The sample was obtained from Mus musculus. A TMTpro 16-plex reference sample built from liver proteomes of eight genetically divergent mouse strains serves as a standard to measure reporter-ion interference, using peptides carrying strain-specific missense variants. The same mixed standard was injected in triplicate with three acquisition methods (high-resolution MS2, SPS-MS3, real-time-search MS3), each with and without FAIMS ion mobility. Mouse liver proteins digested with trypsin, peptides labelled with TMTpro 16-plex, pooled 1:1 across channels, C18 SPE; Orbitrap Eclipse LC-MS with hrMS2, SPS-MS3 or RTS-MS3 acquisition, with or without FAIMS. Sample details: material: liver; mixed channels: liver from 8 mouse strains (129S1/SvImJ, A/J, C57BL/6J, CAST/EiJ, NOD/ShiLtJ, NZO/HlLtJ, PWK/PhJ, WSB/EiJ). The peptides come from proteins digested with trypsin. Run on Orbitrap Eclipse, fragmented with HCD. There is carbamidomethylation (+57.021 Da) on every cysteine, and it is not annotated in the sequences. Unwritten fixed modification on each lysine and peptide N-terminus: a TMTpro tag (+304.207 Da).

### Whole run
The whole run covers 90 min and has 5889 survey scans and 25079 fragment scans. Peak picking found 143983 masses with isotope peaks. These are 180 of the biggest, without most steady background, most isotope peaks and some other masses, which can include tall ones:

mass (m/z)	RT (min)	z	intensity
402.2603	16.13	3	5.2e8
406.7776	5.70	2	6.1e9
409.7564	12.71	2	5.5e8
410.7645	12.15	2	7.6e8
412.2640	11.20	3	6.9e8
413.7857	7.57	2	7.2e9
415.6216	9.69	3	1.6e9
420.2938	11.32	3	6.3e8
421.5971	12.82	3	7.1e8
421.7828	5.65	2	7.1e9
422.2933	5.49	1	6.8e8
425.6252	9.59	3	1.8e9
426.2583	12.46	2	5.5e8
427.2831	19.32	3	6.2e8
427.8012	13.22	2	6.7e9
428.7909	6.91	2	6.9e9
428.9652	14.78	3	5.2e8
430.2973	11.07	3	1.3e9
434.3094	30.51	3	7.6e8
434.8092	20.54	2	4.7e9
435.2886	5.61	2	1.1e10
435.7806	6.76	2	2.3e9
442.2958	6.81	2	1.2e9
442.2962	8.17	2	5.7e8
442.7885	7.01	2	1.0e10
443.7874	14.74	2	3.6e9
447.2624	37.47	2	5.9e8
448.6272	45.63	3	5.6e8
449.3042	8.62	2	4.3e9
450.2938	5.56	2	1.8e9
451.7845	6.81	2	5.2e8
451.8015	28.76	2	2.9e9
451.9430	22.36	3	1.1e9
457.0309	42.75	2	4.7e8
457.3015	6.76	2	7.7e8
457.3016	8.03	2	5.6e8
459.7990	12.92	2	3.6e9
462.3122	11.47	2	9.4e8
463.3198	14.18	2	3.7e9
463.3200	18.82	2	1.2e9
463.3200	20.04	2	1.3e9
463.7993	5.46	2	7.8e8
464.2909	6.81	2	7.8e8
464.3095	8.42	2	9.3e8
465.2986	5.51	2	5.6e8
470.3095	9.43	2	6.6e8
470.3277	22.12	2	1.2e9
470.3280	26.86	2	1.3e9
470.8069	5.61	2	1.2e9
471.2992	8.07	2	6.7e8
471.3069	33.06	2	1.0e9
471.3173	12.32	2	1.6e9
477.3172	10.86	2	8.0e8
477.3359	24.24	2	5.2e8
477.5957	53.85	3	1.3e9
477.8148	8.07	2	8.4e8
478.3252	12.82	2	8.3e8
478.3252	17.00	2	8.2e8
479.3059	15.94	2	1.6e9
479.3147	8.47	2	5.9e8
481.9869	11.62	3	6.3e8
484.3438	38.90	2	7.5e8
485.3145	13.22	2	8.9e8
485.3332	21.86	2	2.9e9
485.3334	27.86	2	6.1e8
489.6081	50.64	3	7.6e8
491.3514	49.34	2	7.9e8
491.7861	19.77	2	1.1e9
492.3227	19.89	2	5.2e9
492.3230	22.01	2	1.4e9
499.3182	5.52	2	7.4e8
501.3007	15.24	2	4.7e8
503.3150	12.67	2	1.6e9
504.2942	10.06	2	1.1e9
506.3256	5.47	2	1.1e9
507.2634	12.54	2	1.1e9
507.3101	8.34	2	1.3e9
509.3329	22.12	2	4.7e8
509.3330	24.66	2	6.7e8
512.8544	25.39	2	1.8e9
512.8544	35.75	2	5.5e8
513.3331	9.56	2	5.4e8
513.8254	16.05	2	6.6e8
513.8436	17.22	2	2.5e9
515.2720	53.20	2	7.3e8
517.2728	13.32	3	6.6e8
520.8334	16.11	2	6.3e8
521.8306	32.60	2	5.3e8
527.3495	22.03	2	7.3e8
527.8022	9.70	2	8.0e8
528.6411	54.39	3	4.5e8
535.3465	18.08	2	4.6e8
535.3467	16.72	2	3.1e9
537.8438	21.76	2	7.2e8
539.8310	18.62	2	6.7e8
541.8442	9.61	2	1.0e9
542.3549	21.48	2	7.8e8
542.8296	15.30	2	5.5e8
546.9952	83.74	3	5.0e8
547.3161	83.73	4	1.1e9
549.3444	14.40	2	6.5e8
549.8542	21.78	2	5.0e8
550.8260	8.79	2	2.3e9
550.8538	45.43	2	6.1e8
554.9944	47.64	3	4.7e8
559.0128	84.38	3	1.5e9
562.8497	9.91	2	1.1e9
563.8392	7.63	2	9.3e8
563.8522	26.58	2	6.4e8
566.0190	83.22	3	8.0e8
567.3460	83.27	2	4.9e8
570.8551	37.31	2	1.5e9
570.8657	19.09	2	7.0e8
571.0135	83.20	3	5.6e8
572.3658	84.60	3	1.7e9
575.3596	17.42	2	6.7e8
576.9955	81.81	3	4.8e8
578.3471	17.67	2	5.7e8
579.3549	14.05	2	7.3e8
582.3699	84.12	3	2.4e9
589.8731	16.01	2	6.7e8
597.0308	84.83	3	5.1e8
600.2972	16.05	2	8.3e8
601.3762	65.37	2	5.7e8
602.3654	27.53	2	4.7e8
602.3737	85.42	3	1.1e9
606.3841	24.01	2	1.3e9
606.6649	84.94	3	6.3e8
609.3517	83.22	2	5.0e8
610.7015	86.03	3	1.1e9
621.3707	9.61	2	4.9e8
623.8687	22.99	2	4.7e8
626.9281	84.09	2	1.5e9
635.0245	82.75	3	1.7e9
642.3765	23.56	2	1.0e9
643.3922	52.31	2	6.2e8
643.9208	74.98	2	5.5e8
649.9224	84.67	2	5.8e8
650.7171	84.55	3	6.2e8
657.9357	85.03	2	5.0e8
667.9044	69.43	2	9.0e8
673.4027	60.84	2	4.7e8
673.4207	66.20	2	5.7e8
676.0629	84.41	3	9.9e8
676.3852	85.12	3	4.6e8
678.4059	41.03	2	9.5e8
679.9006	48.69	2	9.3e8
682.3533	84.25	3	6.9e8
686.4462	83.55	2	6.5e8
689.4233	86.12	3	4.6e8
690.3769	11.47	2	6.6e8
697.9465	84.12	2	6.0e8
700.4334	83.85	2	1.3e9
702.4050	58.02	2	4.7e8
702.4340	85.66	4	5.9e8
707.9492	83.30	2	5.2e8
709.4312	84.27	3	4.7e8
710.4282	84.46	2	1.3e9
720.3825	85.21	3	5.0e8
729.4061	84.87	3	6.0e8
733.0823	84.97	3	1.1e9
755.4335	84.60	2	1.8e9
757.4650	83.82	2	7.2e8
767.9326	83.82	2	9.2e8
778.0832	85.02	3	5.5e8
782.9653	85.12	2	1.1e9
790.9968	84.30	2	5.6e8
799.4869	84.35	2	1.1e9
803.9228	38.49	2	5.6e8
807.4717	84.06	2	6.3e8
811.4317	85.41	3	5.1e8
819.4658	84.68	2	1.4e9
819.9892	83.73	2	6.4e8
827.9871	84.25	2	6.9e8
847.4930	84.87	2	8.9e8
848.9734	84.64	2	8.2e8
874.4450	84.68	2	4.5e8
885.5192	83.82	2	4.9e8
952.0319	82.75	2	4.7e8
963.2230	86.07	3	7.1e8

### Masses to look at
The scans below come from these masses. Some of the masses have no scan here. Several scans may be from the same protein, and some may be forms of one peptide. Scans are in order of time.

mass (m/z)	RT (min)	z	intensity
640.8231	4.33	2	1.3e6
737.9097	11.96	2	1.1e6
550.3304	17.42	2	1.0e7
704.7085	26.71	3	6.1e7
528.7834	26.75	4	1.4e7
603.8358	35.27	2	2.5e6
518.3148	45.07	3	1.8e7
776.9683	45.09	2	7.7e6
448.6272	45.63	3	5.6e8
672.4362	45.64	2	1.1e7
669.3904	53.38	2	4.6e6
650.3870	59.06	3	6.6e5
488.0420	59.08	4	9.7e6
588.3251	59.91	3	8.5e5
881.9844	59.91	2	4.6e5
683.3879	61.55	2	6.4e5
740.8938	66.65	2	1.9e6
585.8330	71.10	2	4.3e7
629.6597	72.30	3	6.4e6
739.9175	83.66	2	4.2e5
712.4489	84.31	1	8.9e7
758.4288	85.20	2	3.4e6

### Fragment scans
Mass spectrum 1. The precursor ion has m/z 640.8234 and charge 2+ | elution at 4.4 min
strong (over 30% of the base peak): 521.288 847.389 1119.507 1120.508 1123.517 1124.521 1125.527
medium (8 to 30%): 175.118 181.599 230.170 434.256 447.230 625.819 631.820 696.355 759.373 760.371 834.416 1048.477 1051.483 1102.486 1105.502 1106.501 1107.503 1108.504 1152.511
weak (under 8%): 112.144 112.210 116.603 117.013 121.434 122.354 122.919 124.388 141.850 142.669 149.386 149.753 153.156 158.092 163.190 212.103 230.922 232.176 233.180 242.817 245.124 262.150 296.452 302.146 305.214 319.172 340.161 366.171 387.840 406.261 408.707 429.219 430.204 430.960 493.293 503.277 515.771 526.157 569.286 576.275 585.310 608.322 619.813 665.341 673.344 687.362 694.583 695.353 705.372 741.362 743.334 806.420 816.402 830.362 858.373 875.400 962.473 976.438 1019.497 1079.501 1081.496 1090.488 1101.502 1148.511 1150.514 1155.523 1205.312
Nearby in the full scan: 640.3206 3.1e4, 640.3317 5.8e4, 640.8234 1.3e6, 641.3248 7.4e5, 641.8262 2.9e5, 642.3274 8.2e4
Peak assignments: y1 (175.118), y2 (262.150), y3 (319.172), y4 (447.230), y5 (576.275), y8 (847.389), b1 (434.256), b2 (521.288), b4 (705.372), b5 (834.416), b6 (962.473), b7 (1019.497), y1-NH3 (158.092), y2-NH3 (245.124), y3-NH3 (302.146), y4-H2O (429.219), y4-NH3 (430.204), y7-NH3 (743.334), y8-NH3 (830.362), b2-H2O (503.277), b4-H2O (687.362), b5-H2O (816.402), a1 (406.261), a2 (493.293), a5 (806.420), prec-H2O 2+ (631.820), cleaved tag (305.214)
Best candidate: ESPSEQGSR
How sure: 0.99
Source protein: Calmin (Clmn, Q8C5W0)
Probable second peptide in the scan: TDSSPNQAR/2 at m/z 640.33, with y5 (585.310), b3 (608.322), b4 (695.353), y7 (759.373)

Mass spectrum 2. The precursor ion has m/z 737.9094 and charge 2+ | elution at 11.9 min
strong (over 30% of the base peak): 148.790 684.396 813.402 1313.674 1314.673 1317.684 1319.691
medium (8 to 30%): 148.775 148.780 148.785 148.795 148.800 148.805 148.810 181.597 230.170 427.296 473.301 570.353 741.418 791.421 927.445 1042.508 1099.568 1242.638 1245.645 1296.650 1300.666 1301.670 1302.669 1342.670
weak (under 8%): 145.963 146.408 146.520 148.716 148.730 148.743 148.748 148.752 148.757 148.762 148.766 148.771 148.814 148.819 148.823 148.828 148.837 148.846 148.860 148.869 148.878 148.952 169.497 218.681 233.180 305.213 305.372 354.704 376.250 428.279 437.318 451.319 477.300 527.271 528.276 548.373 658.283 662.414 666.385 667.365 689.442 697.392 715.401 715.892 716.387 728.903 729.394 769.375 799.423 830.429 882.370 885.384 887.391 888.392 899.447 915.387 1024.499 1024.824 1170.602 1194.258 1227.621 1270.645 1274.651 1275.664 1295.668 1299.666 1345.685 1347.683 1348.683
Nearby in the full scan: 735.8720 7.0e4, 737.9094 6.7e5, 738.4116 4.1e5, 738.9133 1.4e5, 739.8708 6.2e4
Peak assignments: y1 (451.319), y2 (548.373), y3 (662.414), y4 (799.423), y7 (1099.568), b1 (376.250), b2 (477.300), b5 (813.402), b6 (927.445), b7 (1024.499), a6 (899.447), prec-H2O 2+ (728.903), prec-NH3 2+ (729.394), cleaved tag (305.213)
Best candidate: ATAQDNPK and a sodium ion in place of a proton (+21.982 Da), position not fixed by the fragments
How sure: 0.40
Source protein: Apoptosis-inducing factor 1, mitochondrial (Aifm1, Q9Z0X1), if the peptide is right

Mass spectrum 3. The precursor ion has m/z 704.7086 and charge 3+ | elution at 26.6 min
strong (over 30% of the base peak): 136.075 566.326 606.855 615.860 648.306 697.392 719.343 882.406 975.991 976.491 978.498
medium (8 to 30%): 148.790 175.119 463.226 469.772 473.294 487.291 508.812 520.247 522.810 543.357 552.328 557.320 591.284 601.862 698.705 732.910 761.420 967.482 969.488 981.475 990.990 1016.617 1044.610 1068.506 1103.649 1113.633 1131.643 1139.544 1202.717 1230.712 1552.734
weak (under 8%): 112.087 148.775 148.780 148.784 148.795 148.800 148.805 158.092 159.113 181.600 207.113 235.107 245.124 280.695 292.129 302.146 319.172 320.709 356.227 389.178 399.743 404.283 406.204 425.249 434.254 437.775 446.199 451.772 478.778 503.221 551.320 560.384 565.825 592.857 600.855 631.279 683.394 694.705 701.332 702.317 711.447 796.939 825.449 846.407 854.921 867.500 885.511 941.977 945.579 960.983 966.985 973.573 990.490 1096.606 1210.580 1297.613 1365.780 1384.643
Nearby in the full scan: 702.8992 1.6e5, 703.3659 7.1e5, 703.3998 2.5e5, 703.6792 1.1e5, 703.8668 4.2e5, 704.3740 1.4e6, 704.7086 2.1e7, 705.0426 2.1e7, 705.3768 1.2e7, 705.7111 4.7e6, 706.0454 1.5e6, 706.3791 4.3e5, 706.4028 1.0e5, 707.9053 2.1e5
Peak assignments: y1 (175.119), y3 (319.172), y4 (406.204), y5 (463.226), y6 (520.247), y7 (591.284), y8 (648.306), y9 (719.343), y10 (882.406), y11 (981.475), y12 (1068.506), y13 (1139.544), y14 (1210.580), y15 (1297.613), y16 (1384.643), y18 (1552.734), y19 2+ (854.921), b1 (404.283), b2 (560.384), b2 2+ (280.695), b6 2+ (451.772), b7 (973.573), b7 2+ (487.291), b8 (1044.610), b8 2+ (522.810), b9 (1131.643), b9 2+ (566.326), b10 (1230.712), b10 2+ (615.860), b11 2+ (697.392), b12 2+ (732.910), b13 2+ (761.420), b14 2+ (796.939), b15 2+ (825.449), y1-NH3 (158.092), y2-NH3 (245.124), y3-NH3 (302.146), y4-NH3 (389.178), y5-NH3 (446.199), y6-NH3 (503.221), y8-NH3 (631.279), y9-H2O (701.332), y9-NH3 (702.317), y19-NH3 2+ (846.407), b2-NH3 (543.357), b3-NH3 2+ (320.709), b4-NH3 (711.447), b4-NH3 2+ (356.227), b5-NH3 2+ (399.743), b6-NH3 (885.511), b7-NH3 2+ (478.778), b9-H2O (1113.633), b9-H2O 2+ (557.320), b10-H2O 2+ (606.855), b19-NH3 2+ (960.983), a7 (945.579), a8 (1016.617), a9 (1103.649), a10 (1202.717), prec-H2O 3+ (698.705), YA-CO internal (207.113), YA internal (235.107), YAG internal (292.129), imm(R-NH3) (112.087), imm(Y) (136.075)
Best candidate: VRPASSAASVYAGAGGSGSR
How sure: 0.99
Source protein: Keratin, type I cytoskeletal 18 (Krt18, P05784) (or a close relative)

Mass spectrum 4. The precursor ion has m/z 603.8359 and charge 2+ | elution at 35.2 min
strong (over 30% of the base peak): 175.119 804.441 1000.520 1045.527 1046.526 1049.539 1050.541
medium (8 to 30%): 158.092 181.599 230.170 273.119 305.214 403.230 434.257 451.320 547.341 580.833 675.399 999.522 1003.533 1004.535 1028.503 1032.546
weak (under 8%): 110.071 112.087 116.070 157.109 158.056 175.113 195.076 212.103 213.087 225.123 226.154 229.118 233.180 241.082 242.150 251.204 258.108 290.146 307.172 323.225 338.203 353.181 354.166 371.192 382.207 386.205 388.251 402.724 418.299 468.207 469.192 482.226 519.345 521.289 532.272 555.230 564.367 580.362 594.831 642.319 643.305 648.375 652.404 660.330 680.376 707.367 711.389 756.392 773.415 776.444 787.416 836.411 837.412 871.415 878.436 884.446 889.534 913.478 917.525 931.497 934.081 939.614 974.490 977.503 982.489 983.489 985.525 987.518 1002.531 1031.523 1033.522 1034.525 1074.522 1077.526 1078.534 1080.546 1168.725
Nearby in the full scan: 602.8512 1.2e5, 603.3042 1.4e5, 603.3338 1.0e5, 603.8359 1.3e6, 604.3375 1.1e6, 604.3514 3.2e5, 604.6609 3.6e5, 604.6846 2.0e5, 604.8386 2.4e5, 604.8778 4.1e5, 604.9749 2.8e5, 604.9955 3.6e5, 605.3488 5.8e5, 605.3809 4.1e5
Peak assignments: y1 (175.119), y2 (290.146), y3 (403.230), y4 (532.272), y5 (660.330), y6 (773.415), b1 (434.257), b2 (547.341), b3 (675.399), b4 (804.441), b5 (917.525), b6 (1032.546), y1-H2O (157.109), y1-NH3 (158.092), y2-NH3 (273.119), y3-NH3 (386.205), y5-H2O (642.319), y5-NH3 (643.305), y6-NH3 (756.392), b4-NH3 (787.416), a2 (519.345), a4 (776.444), a5 (889.534), prec-H2O 2+ (594.831), IQE-H2O internal (353.181), IQE internal (371.192), imm(R-NH3) (112.087), cleaved tag (305.214)
Best candidate: T(fo)IQELDR
How sure: 0.90
Source protein: Phenylalanine-4-hydroxylase (Pah, P16331)

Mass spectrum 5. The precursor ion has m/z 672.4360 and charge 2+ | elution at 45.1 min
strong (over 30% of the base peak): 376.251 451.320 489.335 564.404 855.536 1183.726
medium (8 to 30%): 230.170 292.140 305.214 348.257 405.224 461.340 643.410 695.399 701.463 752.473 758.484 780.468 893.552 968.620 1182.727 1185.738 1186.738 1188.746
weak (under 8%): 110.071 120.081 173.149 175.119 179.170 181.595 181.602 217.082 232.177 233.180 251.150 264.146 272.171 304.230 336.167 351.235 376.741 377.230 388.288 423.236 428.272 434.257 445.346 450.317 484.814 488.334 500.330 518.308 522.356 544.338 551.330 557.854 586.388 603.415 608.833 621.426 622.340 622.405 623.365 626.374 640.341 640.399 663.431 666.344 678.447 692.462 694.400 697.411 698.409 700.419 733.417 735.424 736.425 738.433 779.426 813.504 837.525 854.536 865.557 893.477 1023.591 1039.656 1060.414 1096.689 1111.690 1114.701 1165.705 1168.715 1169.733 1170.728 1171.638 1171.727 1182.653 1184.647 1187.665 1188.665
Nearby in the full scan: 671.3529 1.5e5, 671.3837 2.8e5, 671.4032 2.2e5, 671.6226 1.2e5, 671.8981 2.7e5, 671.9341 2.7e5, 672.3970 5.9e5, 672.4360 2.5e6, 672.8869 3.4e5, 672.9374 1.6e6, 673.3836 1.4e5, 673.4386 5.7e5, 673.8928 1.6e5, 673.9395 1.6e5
Peak assignments: y1 (451.320), y2 (564.404), y3 (701.463), y4 (758.484), y5 (855.536), y5 2+ (428.272), y6 (968.620), y6 2+ (484.814), b1 (376.251), b2 (489.335), b3 (586.388), b4 (643.410), b5 (780.468), b6 (893.552), a1 (348.257), a2 (461.340), a5 (752.473), a6 (865.557), prec-H2O 2+ (663.431), HL internal (251.150), PGH internal (292.140), LPGH internal (405.224), imm(H) (110.071), cleaved tag (305.214)
Best candidate: ALPGHLK
How sure: 0.99
Source protein: Glutathione S-transferase P 1 (Gstp1, P19157) (or a close relative)

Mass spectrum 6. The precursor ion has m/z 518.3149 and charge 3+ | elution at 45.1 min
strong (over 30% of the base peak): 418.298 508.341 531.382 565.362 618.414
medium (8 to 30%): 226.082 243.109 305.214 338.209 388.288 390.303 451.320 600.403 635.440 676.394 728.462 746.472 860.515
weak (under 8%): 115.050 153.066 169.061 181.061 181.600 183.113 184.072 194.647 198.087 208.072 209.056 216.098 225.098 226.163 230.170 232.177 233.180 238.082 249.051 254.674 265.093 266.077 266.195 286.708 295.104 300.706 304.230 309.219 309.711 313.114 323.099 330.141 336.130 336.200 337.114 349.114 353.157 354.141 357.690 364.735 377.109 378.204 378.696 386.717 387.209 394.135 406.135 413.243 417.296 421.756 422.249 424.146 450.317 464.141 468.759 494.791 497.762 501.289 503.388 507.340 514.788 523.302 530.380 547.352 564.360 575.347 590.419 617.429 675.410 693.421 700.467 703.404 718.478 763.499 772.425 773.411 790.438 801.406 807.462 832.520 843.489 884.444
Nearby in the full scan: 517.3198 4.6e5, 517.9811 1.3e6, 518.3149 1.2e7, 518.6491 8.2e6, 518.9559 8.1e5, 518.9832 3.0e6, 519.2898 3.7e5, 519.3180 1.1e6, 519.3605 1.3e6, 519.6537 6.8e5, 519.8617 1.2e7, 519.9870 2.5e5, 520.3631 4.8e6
Peak assignments: y1 (451.320), y1 2+ (226.163), y2 (508.341), y2 2+ (254.674), y3 (565.362), y4 (693.421), y5 (807.462), b1 (418.298), b2 (531.382), b3 (618.414), b4 (746.472), b5 (860.515), y3-H2O (547.352), y4-H2O (675.410), y4-NH3 (676.394), y5-NH3 (790.438), b3-H2O (600.403), b4-H2O (728.462), b5-NH3 (843.489), a1 (390.303), a2 (503.388), a3 (590.419), a4 (718.478), a5 (832.520), GG internal (115.050), SQ-H2O internal (198.087), SQ internal (216.098), QN internal (243.109), SQN internal (330.141), cleaved tag (305.214)
Best candidate: LLSQNQGGK
How sure: 0.99
Source protein: Glutathione S-transferase P 1 (Gstp1, P19157) (or a close relative)

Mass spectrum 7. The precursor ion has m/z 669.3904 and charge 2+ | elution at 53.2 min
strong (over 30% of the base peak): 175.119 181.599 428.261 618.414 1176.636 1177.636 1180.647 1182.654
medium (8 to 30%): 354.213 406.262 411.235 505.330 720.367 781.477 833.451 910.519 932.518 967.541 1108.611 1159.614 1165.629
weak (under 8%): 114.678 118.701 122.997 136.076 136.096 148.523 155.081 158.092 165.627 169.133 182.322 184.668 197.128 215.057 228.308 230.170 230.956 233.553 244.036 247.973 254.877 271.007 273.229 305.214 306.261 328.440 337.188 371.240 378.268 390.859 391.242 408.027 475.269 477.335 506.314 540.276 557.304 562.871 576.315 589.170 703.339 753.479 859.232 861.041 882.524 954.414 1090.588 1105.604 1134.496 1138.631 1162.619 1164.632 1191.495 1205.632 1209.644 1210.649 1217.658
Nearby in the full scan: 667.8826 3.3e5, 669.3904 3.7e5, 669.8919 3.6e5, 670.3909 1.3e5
Peak assignments: y1 (175.119), y3 (371.240), y4 (428.261), y5 (557.304), y6 (720.367), y7 (833.451), y8 (932.518), b1 (406.262), b2 (505.330), b3 (618.414), b4 (781.477), b5 (910.519), b6 (967.541), y1-NH3 (158.092), y3-NH3 (354.213), y4-NH3 (411.235), y5-NH3 (540.276), y6-NH3 (703.339), a1 (378.268), a2 (477.335), a4 (753.479), a5 (882.524), GP internal (155.081), PV-CO internal (169.133), PV internal (197.128), imm(Y) (136.076), cleaved tag (305.214)
Best candidate: TVLYEGPVR
How sure: 0.99
Source protein: Aspartate dehydrogenase domain-containing protein (Aspdh, Q9DCQ2)

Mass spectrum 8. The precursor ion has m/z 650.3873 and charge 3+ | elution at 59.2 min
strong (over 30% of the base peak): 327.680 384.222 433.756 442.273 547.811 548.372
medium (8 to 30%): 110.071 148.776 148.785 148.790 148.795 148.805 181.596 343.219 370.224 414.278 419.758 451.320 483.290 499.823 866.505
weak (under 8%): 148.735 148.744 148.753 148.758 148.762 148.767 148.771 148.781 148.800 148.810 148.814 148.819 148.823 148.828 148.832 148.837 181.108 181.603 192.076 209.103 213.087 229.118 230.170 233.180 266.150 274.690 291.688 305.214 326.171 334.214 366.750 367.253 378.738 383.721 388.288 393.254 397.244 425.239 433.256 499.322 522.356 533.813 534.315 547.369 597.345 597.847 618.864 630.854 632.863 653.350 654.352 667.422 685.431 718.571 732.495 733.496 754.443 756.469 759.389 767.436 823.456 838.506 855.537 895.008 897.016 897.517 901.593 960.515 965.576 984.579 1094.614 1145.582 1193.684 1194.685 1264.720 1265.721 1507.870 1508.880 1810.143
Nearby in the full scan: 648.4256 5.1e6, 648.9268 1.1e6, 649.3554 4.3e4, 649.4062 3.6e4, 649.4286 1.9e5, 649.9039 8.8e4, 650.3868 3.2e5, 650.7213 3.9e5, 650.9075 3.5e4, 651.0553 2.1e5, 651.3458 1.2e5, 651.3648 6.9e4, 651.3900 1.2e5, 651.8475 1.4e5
Peak assignments: y1 (451.320), y2 (548.372), y2 2+ (274.690), y3 (685.431), y3 2+ (343.219), y4 (756.469), y4 2+ (378.738), y5 (855.537), y6 (984.579), y11 (1507.870), y11 2+ (754.443), b1 (442.273), b3 (654.352), b3 2+ (327.680), b4 (767.436), b4 2+ (384.222), b5 (866.505), b5 2+ (433.756), b6 (965.576), b6 2+ (483.290), b7 (1094.614), b7 2+ (547.811), b8 (1193.684), b8 2+ (597.345), b9 (1264.720), b9 2+ (632.863), y3-H2O (667.422), y4-NH3 2+ (370.224), y5-NH3 (838.506), y5-NH3 2+ (419.758), y7-NH3 2+ (533.813), a1 (414.278), AH-CO internal (181.108), AH internal (209.103), PD internal (213.087), DL internal (229.118), PDL internal (326.171), PDLV internal (425.239), PDLVVE internal (653.350), imm(H) (110.071), cleaved tag (305.214), y7-NH3 2+ iso1 (534.315), b8 2+ iso1 (597.847), b8 iso1 (1194.685), b9 iso1 (1265.721), y11 iso1 (1508.880)
Best candidate: HPDLVVEVAHPK
How sure: 0.99
Source protein: Aspartate dehydrogenase domain-containing protein (Aspdh, Q9DCQ2)

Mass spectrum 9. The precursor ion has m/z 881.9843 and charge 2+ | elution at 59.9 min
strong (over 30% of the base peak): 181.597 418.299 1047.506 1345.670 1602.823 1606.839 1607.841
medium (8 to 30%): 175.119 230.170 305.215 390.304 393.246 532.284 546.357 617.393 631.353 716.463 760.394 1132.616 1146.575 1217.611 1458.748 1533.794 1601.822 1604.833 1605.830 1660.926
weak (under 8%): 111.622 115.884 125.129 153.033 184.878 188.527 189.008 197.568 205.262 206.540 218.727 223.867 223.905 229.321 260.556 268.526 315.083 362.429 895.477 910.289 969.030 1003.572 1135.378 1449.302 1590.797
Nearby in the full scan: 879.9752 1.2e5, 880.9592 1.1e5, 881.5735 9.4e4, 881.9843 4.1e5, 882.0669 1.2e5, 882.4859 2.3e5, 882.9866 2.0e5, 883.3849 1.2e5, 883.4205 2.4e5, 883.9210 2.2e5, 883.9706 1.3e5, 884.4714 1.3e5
Peak assignments: y1 (175.119), y5 (532.284), y6 (631.353), y7 (760.394), y10 (1047.506), y11 (1146.575), y12 (1217.611), y13 (1345.670), b1 (418.299), b2 (546.357), b3 (617.393), b4 (716.463), b7 (1003.572), b8 (1132.616), a1 (390.304), cleaved tag (305.215)
Best candidate: LQAVSAEEVAQTGR
How sure: 0.99
Source protein: L-threonine aldolase (Tha1, Q6XPS7)

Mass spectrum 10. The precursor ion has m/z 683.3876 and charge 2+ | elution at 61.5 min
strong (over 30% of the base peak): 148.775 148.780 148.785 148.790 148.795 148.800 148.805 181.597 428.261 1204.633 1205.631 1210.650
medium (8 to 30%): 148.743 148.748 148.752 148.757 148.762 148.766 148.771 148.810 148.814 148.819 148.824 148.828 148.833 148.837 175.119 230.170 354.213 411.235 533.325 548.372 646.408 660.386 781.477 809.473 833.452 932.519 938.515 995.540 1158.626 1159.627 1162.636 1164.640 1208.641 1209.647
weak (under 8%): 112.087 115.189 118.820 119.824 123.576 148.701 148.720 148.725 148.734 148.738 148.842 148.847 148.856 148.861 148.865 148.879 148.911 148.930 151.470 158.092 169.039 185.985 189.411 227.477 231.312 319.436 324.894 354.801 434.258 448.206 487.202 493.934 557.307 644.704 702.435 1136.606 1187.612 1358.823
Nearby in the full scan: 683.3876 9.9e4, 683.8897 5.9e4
Relative to scan 7, the neutral mass is about 27.99 Da heavier. Recurring here: that scan's y1, y4, y5, y7 and y8. Moved by the same mass: scan 7's b1 to 434.258, b2 to 533.325, b3 to 646.408, b4 to 809.473, b5 to 938.515.
Peak assignments: y1 (175.119), y4 (428.261), y5 (557.307), y7 (833.452), y8 (932.519), b1 (434.258), b2 (533.325), b3 (646.408), b4 (809.473), b5 (938.515), b6 (995.540), y1-NH3 (158.092), y3-NH3 (354.213), y4-NH3 (411.235), a4 (781.477), imm(R-NH3) (112.087)
Best candidate: T(fo)VLYEGPVR
How sure: 0.90
Source protein: Aspartate dehydrogenase domain-containing protein (Aspdh, Q9DCQ2)

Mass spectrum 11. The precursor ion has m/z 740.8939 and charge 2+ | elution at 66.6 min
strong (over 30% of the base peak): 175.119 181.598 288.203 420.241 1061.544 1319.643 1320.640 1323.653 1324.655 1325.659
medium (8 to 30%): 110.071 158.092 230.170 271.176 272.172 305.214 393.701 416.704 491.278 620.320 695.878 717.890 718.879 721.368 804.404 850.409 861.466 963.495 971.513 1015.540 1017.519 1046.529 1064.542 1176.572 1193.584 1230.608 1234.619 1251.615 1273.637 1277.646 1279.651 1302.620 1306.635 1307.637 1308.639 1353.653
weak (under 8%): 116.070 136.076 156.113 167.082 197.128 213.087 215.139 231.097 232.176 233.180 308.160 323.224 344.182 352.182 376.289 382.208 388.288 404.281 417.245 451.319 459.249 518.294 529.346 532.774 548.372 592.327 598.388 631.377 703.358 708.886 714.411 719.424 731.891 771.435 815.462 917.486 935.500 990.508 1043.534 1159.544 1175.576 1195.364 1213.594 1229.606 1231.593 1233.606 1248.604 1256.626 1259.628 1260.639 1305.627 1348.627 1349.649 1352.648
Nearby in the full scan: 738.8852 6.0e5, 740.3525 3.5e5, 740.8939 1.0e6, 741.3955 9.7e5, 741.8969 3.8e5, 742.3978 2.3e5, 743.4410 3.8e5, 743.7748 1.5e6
Peak assignments: y1 (175.119), y2 (288.203), y3 (417.245), y4 (518.294), y5 (631.377), y7 (861.466), y8 (990.508), y9 (1061.544), b1 (420.241), b2 (491.278), b3 (620.320), b4 (721.368), b5 (850.409), b6 (963.495), b7 (1064.542), b8 (1193.584), y1-NH3 (158.092), y2-NH3 (271.176), y9-H2O (1043.534), b4-H2O (703.358), b7-H2O (1046.529), b8-H2O (1175.576), a3 (592.327), a6 (935.500), prec-H2O 2+ (731.891), TT(fo)L internal (344.182), cleaved tag (305.214), b8-H2O iso1 (1176.572)
Best candidate: DAETT(fo)LTELR
How sure: 0.85
Source protein: Keratin, type I cytoskeletal 18 (Krt18, P05784) (or a close relative)

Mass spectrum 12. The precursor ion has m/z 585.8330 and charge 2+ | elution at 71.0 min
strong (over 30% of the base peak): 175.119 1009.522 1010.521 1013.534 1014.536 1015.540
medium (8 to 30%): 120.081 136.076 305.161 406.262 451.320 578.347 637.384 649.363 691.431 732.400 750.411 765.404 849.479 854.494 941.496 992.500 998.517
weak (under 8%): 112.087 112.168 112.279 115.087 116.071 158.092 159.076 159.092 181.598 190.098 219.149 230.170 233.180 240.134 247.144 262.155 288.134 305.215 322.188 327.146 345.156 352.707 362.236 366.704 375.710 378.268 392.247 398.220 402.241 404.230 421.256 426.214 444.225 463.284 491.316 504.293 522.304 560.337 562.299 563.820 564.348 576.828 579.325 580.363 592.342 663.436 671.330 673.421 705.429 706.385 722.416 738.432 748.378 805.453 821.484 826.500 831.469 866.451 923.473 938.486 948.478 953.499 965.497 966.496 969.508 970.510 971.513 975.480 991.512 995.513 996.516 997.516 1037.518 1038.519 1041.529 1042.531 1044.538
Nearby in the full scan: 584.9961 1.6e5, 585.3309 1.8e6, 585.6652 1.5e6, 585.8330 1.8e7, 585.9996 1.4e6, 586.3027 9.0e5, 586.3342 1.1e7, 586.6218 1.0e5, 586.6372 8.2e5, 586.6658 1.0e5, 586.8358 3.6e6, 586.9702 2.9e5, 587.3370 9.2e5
Peak assignments: y1 (175.119), y2 (322.188), y3 (421.256), y4 (522.304), y5 (579.325), y6 (765.404), b1 (406.262), b2 (592.342), b3 (649.363), b4 (750.411), b5 (849.479), y1-NH3 (158.092), y2-NH3 (305.161), y3-NH3 (404.230), y4-H2O (504.293), y5-NH3 (562.299), y6-NH3 (748.378), b4-H2O (732.400), b5-H2O (831.469), a1 (378.268), a2 (564.348), a4 (722.416), a5 (821.484), prec-H2O 2+ (576.828), WGT-H2O internal (327.146), WGT internal (345.156), WGTV internal (444.225), imm(R-NH3) (112.087), imm(F) (120.081), imm(W) (159.092), cleaved tag (305.215)
Best candidate: TWGTVFR
How sure: 0.99
Source protein: Phenylalanine-4-hydroxylase (Pah, P16331)

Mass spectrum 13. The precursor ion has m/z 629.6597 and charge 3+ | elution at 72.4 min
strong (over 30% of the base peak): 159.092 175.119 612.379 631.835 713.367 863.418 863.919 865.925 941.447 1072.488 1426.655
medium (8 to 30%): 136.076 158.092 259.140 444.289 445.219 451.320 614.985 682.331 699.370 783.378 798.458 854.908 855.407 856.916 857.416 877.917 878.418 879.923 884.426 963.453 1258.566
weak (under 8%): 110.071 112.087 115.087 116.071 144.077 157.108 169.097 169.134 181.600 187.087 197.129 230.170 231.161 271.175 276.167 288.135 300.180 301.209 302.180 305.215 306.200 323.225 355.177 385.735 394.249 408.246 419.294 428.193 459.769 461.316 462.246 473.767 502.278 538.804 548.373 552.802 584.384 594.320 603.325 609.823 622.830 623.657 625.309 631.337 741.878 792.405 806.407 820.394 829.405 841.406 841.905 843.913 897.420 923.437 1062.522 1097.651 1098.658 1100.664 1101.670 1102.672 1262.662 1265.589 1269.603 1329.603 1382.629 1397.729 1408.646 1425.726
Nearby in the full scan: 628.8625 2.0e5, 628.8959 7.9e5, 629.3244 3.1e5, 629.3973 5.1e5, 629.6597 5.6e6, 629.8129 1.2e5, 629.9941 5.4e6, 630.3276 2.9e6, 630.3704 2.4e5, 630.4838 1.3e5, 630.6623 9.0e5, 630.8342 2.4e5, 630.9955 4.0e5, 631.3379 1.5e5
Peak assignments: y1 (175.119), y2 (276.167), y3 (462.246), y4 (625.309), y5 (682.331), y6 (783.378), y7 (884.426), y8 (941.447), y9 (1072.488), y10 (1258.566), y11 (1329.603), y12 (1426.655), b1 (461.316), b1 2+ (231.161), b4 2+ (408.246), b5 2+ (473.767), b6 2+ (502.278), b7 2+ (552.802), b8 2+ (603.325), b9 (1262.662), b9 2+ (631.835), b10 (1425.726), b10 2+ (713.367), b11 2+ (806.407), y1-H2O (157.108), y1-NH3 (158.092), y2-NH3 (259.140), y3-NH3 (445.219), y8-H2O (923.437), b2-NH3 2+ (271.175), b3-NH3 (612.379), b3-H2O 2+ (306.200), b4-NH3 (798.458), b8-H2O 2+ (594.320), b9-H2O 2+ (622.830), a10 (1397.729), prec-H2O 3+ (623.657), PA internal (169.097), WT internal (288.135), PAW internal (355.177), imm(R-NH3) (112.087), imm(Y) (136.076), imm(W) (159.092), cleaved tag (305.215)
Best candidate: RPAWMGTTGYWTR
How sure: 0.99
Source protein: Kynurenine 3-monooxygenase (Kmo, Q91WN4)

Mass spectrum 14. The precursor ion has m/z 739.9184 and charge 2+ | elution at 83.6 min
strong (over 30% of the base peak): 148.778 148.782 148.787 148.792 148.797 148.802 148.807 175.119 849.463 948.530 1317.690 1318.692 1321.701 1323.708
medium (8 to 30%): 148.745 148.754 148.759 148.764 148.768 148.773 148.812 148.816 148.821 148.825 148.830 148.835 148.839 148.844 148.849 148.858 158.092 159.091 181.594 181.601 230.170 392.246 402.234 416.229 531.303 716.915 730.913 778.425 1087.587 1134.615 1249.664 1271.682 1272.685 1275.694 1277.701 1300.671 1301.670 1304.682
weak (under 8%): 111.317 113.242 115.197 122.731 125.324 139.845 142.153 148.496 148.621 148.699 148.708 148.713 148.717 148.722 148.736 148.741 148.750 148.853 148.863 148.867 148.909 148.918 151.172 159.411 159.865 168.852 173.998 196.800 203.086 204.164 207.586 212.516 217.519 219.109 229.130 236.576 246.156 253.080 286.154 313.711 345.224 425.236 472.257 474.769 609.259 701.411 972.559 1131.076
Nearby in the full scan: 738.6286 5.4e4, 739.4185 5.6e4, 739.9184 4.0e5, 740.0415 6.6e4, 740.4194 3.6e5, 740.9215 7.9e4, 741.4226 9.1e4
Peak assignments: y1 (175.119), y2 (246.156), y3 (345.224), y4 (531.303), y6 (701.411), y9 (972.559), y10 (1087.587), b1 (392.246), b5 (778.425), b6 (849.463), b7 (948.530), b8 (1134.615), y1-NH3 (158.092), y2-NH3 (229.130), prec-H2O 2+ (730.913), imm(W) (159.091)
Best candidate: SS(fo)GLTAVWVAR
How sure: 0.75
Competing matches: SSGLT(fo)AVWVAR - 0.10
Positional isomers that this scan does not fully resolve.
Source protein: Coatomer subunit alpha (Copa, Q8CIE6)

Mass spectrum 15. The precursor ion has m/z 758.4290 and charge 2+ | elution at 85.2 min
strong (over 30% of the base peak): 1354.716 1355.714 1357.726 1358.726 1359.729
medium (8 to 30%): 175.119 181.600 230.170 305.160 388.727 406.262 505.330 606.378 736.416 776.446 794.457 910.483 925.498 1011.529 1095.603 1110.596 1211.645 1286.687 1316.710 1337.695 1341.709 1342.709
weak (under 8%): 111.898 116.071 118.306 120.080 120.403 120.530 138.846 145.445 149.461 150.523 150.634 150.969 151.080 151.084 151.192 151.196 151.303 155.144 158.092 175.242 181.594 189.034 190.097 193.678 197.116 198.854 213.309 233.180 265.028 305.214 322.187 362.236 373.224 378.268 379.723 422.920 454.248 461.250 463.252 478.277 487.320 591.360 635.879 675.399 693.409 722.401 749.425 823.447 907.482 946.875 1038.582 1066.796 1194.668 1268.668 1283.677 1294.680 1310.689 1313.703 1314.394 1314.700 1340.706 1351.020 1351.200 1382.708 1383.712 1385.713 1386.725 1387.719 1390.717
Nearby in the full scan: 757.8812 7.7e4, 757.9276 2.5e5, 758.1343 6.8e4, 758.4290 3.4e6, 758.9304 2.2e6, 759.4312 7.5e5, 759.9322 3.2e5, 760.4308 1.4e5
Peak assignments: y1 (175.119), y2 (322.187), y4 (478.277), y5 (591.360), y6 (722.401), y7 (823.447), y8 (910.483), y9 (1011.529), y10 (1110.596), b1 (406.262), b2 (505.330), b3 (606.378), b4 (693.409), b5 (794.457), b6 (925.498), b7 (1038.582), b8 (1095.603), b9 (1194.668), y1-NH3 (158.092), y2-NH3 (305.160), y4-NH3 (461.250), b2-H2O (487.320), b4-H2O (675.399), b5-H2O (776.446), b6-H2O (907.482), a1 (378.268), prec-H2O 2+ (749.425), imm(F) (120.080), cleaved tag (305.214)
Best candidate: TVTSTMLGVFR
How sure: 0.99
Source protein: GTP cyclohydrolase 1 (Gch1, Q05915)

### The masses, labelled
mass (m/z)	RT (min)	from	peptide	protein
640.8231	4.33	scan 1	ESPSEQGSR	Clmn
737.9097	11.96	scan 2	ATAQDNPK with a sodium ion in place of a proton (+21.982 Da); the site is not settled (only a guess)	Aifm1, if the peptide is right
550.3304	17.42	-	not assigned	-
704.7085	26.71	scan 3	VRPASSAASVYAGAGGSGSR	Krt18 (or a close relative)
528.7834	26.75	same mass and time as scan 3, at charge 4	VRPASSAASVYAGAGGSGSR	Krt18 (or a close relative)
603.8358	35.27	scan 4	T(fo)IQELDR	Pah
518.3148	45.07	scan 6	LLSQNQGGK	Gstp1 (or a close relative)
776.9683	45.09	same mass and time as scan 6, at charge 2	LLSQNQGGK	Gstp1 (or a close relative)
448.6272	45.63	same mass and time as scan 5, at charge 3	ALPGHLK	Gstp1 (or a close relative)
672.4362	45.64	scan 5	ALPGHLK	Gstp1 (or a close relative)
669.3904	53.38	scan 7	TVLYEGPVR	Aspdh
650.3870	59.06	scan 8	HPDLVVEVAHPK	Aspdh
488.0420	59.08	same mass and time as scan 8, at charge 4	HPDLVVEVAHPK	Aspdh
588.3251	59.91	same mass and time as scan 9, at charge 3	LQAVSAEEVAQTGR	Tha1
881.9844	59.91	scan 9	LQAVSAEEVAQTGR	Tha1
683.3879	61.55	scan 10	T(fo)VLYEGPVR	Aspdh
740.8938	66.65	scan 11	DAETT(fo)LTELR	Krt18 (or a close relative)
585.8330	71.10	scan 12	TWGTVFR	Pah
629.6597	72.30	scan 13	RPAWMGTTGYWTR	Kmo
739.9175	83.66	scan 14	SS(fo)GLTAVWVAR (site uncertain)	Copa
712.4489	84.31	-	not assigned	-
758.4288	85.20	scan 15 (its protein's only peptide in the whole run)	TVTSTMLGVFR	Gch1 (rests on one peptide)

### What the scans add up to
- Scans 3 and 11: 2 peptides of Keratin, type I cytoskeletal 18 (Krt18, P05784). These scans cover residues 27-46 and 284-293 of its 423 residues.
- Scans 4 and 12: 2 peptides of Phenylalanine-4-hydroxylase (Pah, P16331). These scans cover residues 124-130 and 186-192 of its 453 residues.
- Scans 5 and 6: 2 peptides of Glutathione S-transferase P 1 (Gstp1, P19157). These scans cover residues 122-128 and 133-141 of its 210 residues. Each could also come from a close relative.
- Scans 7, 8 and 10: 2 peptides of Aspartate dehydrogenase domain-containing protein (Aspdh, Q9DCQ2). These scans cover residues 71-82 and 177-185 of its 287 residues.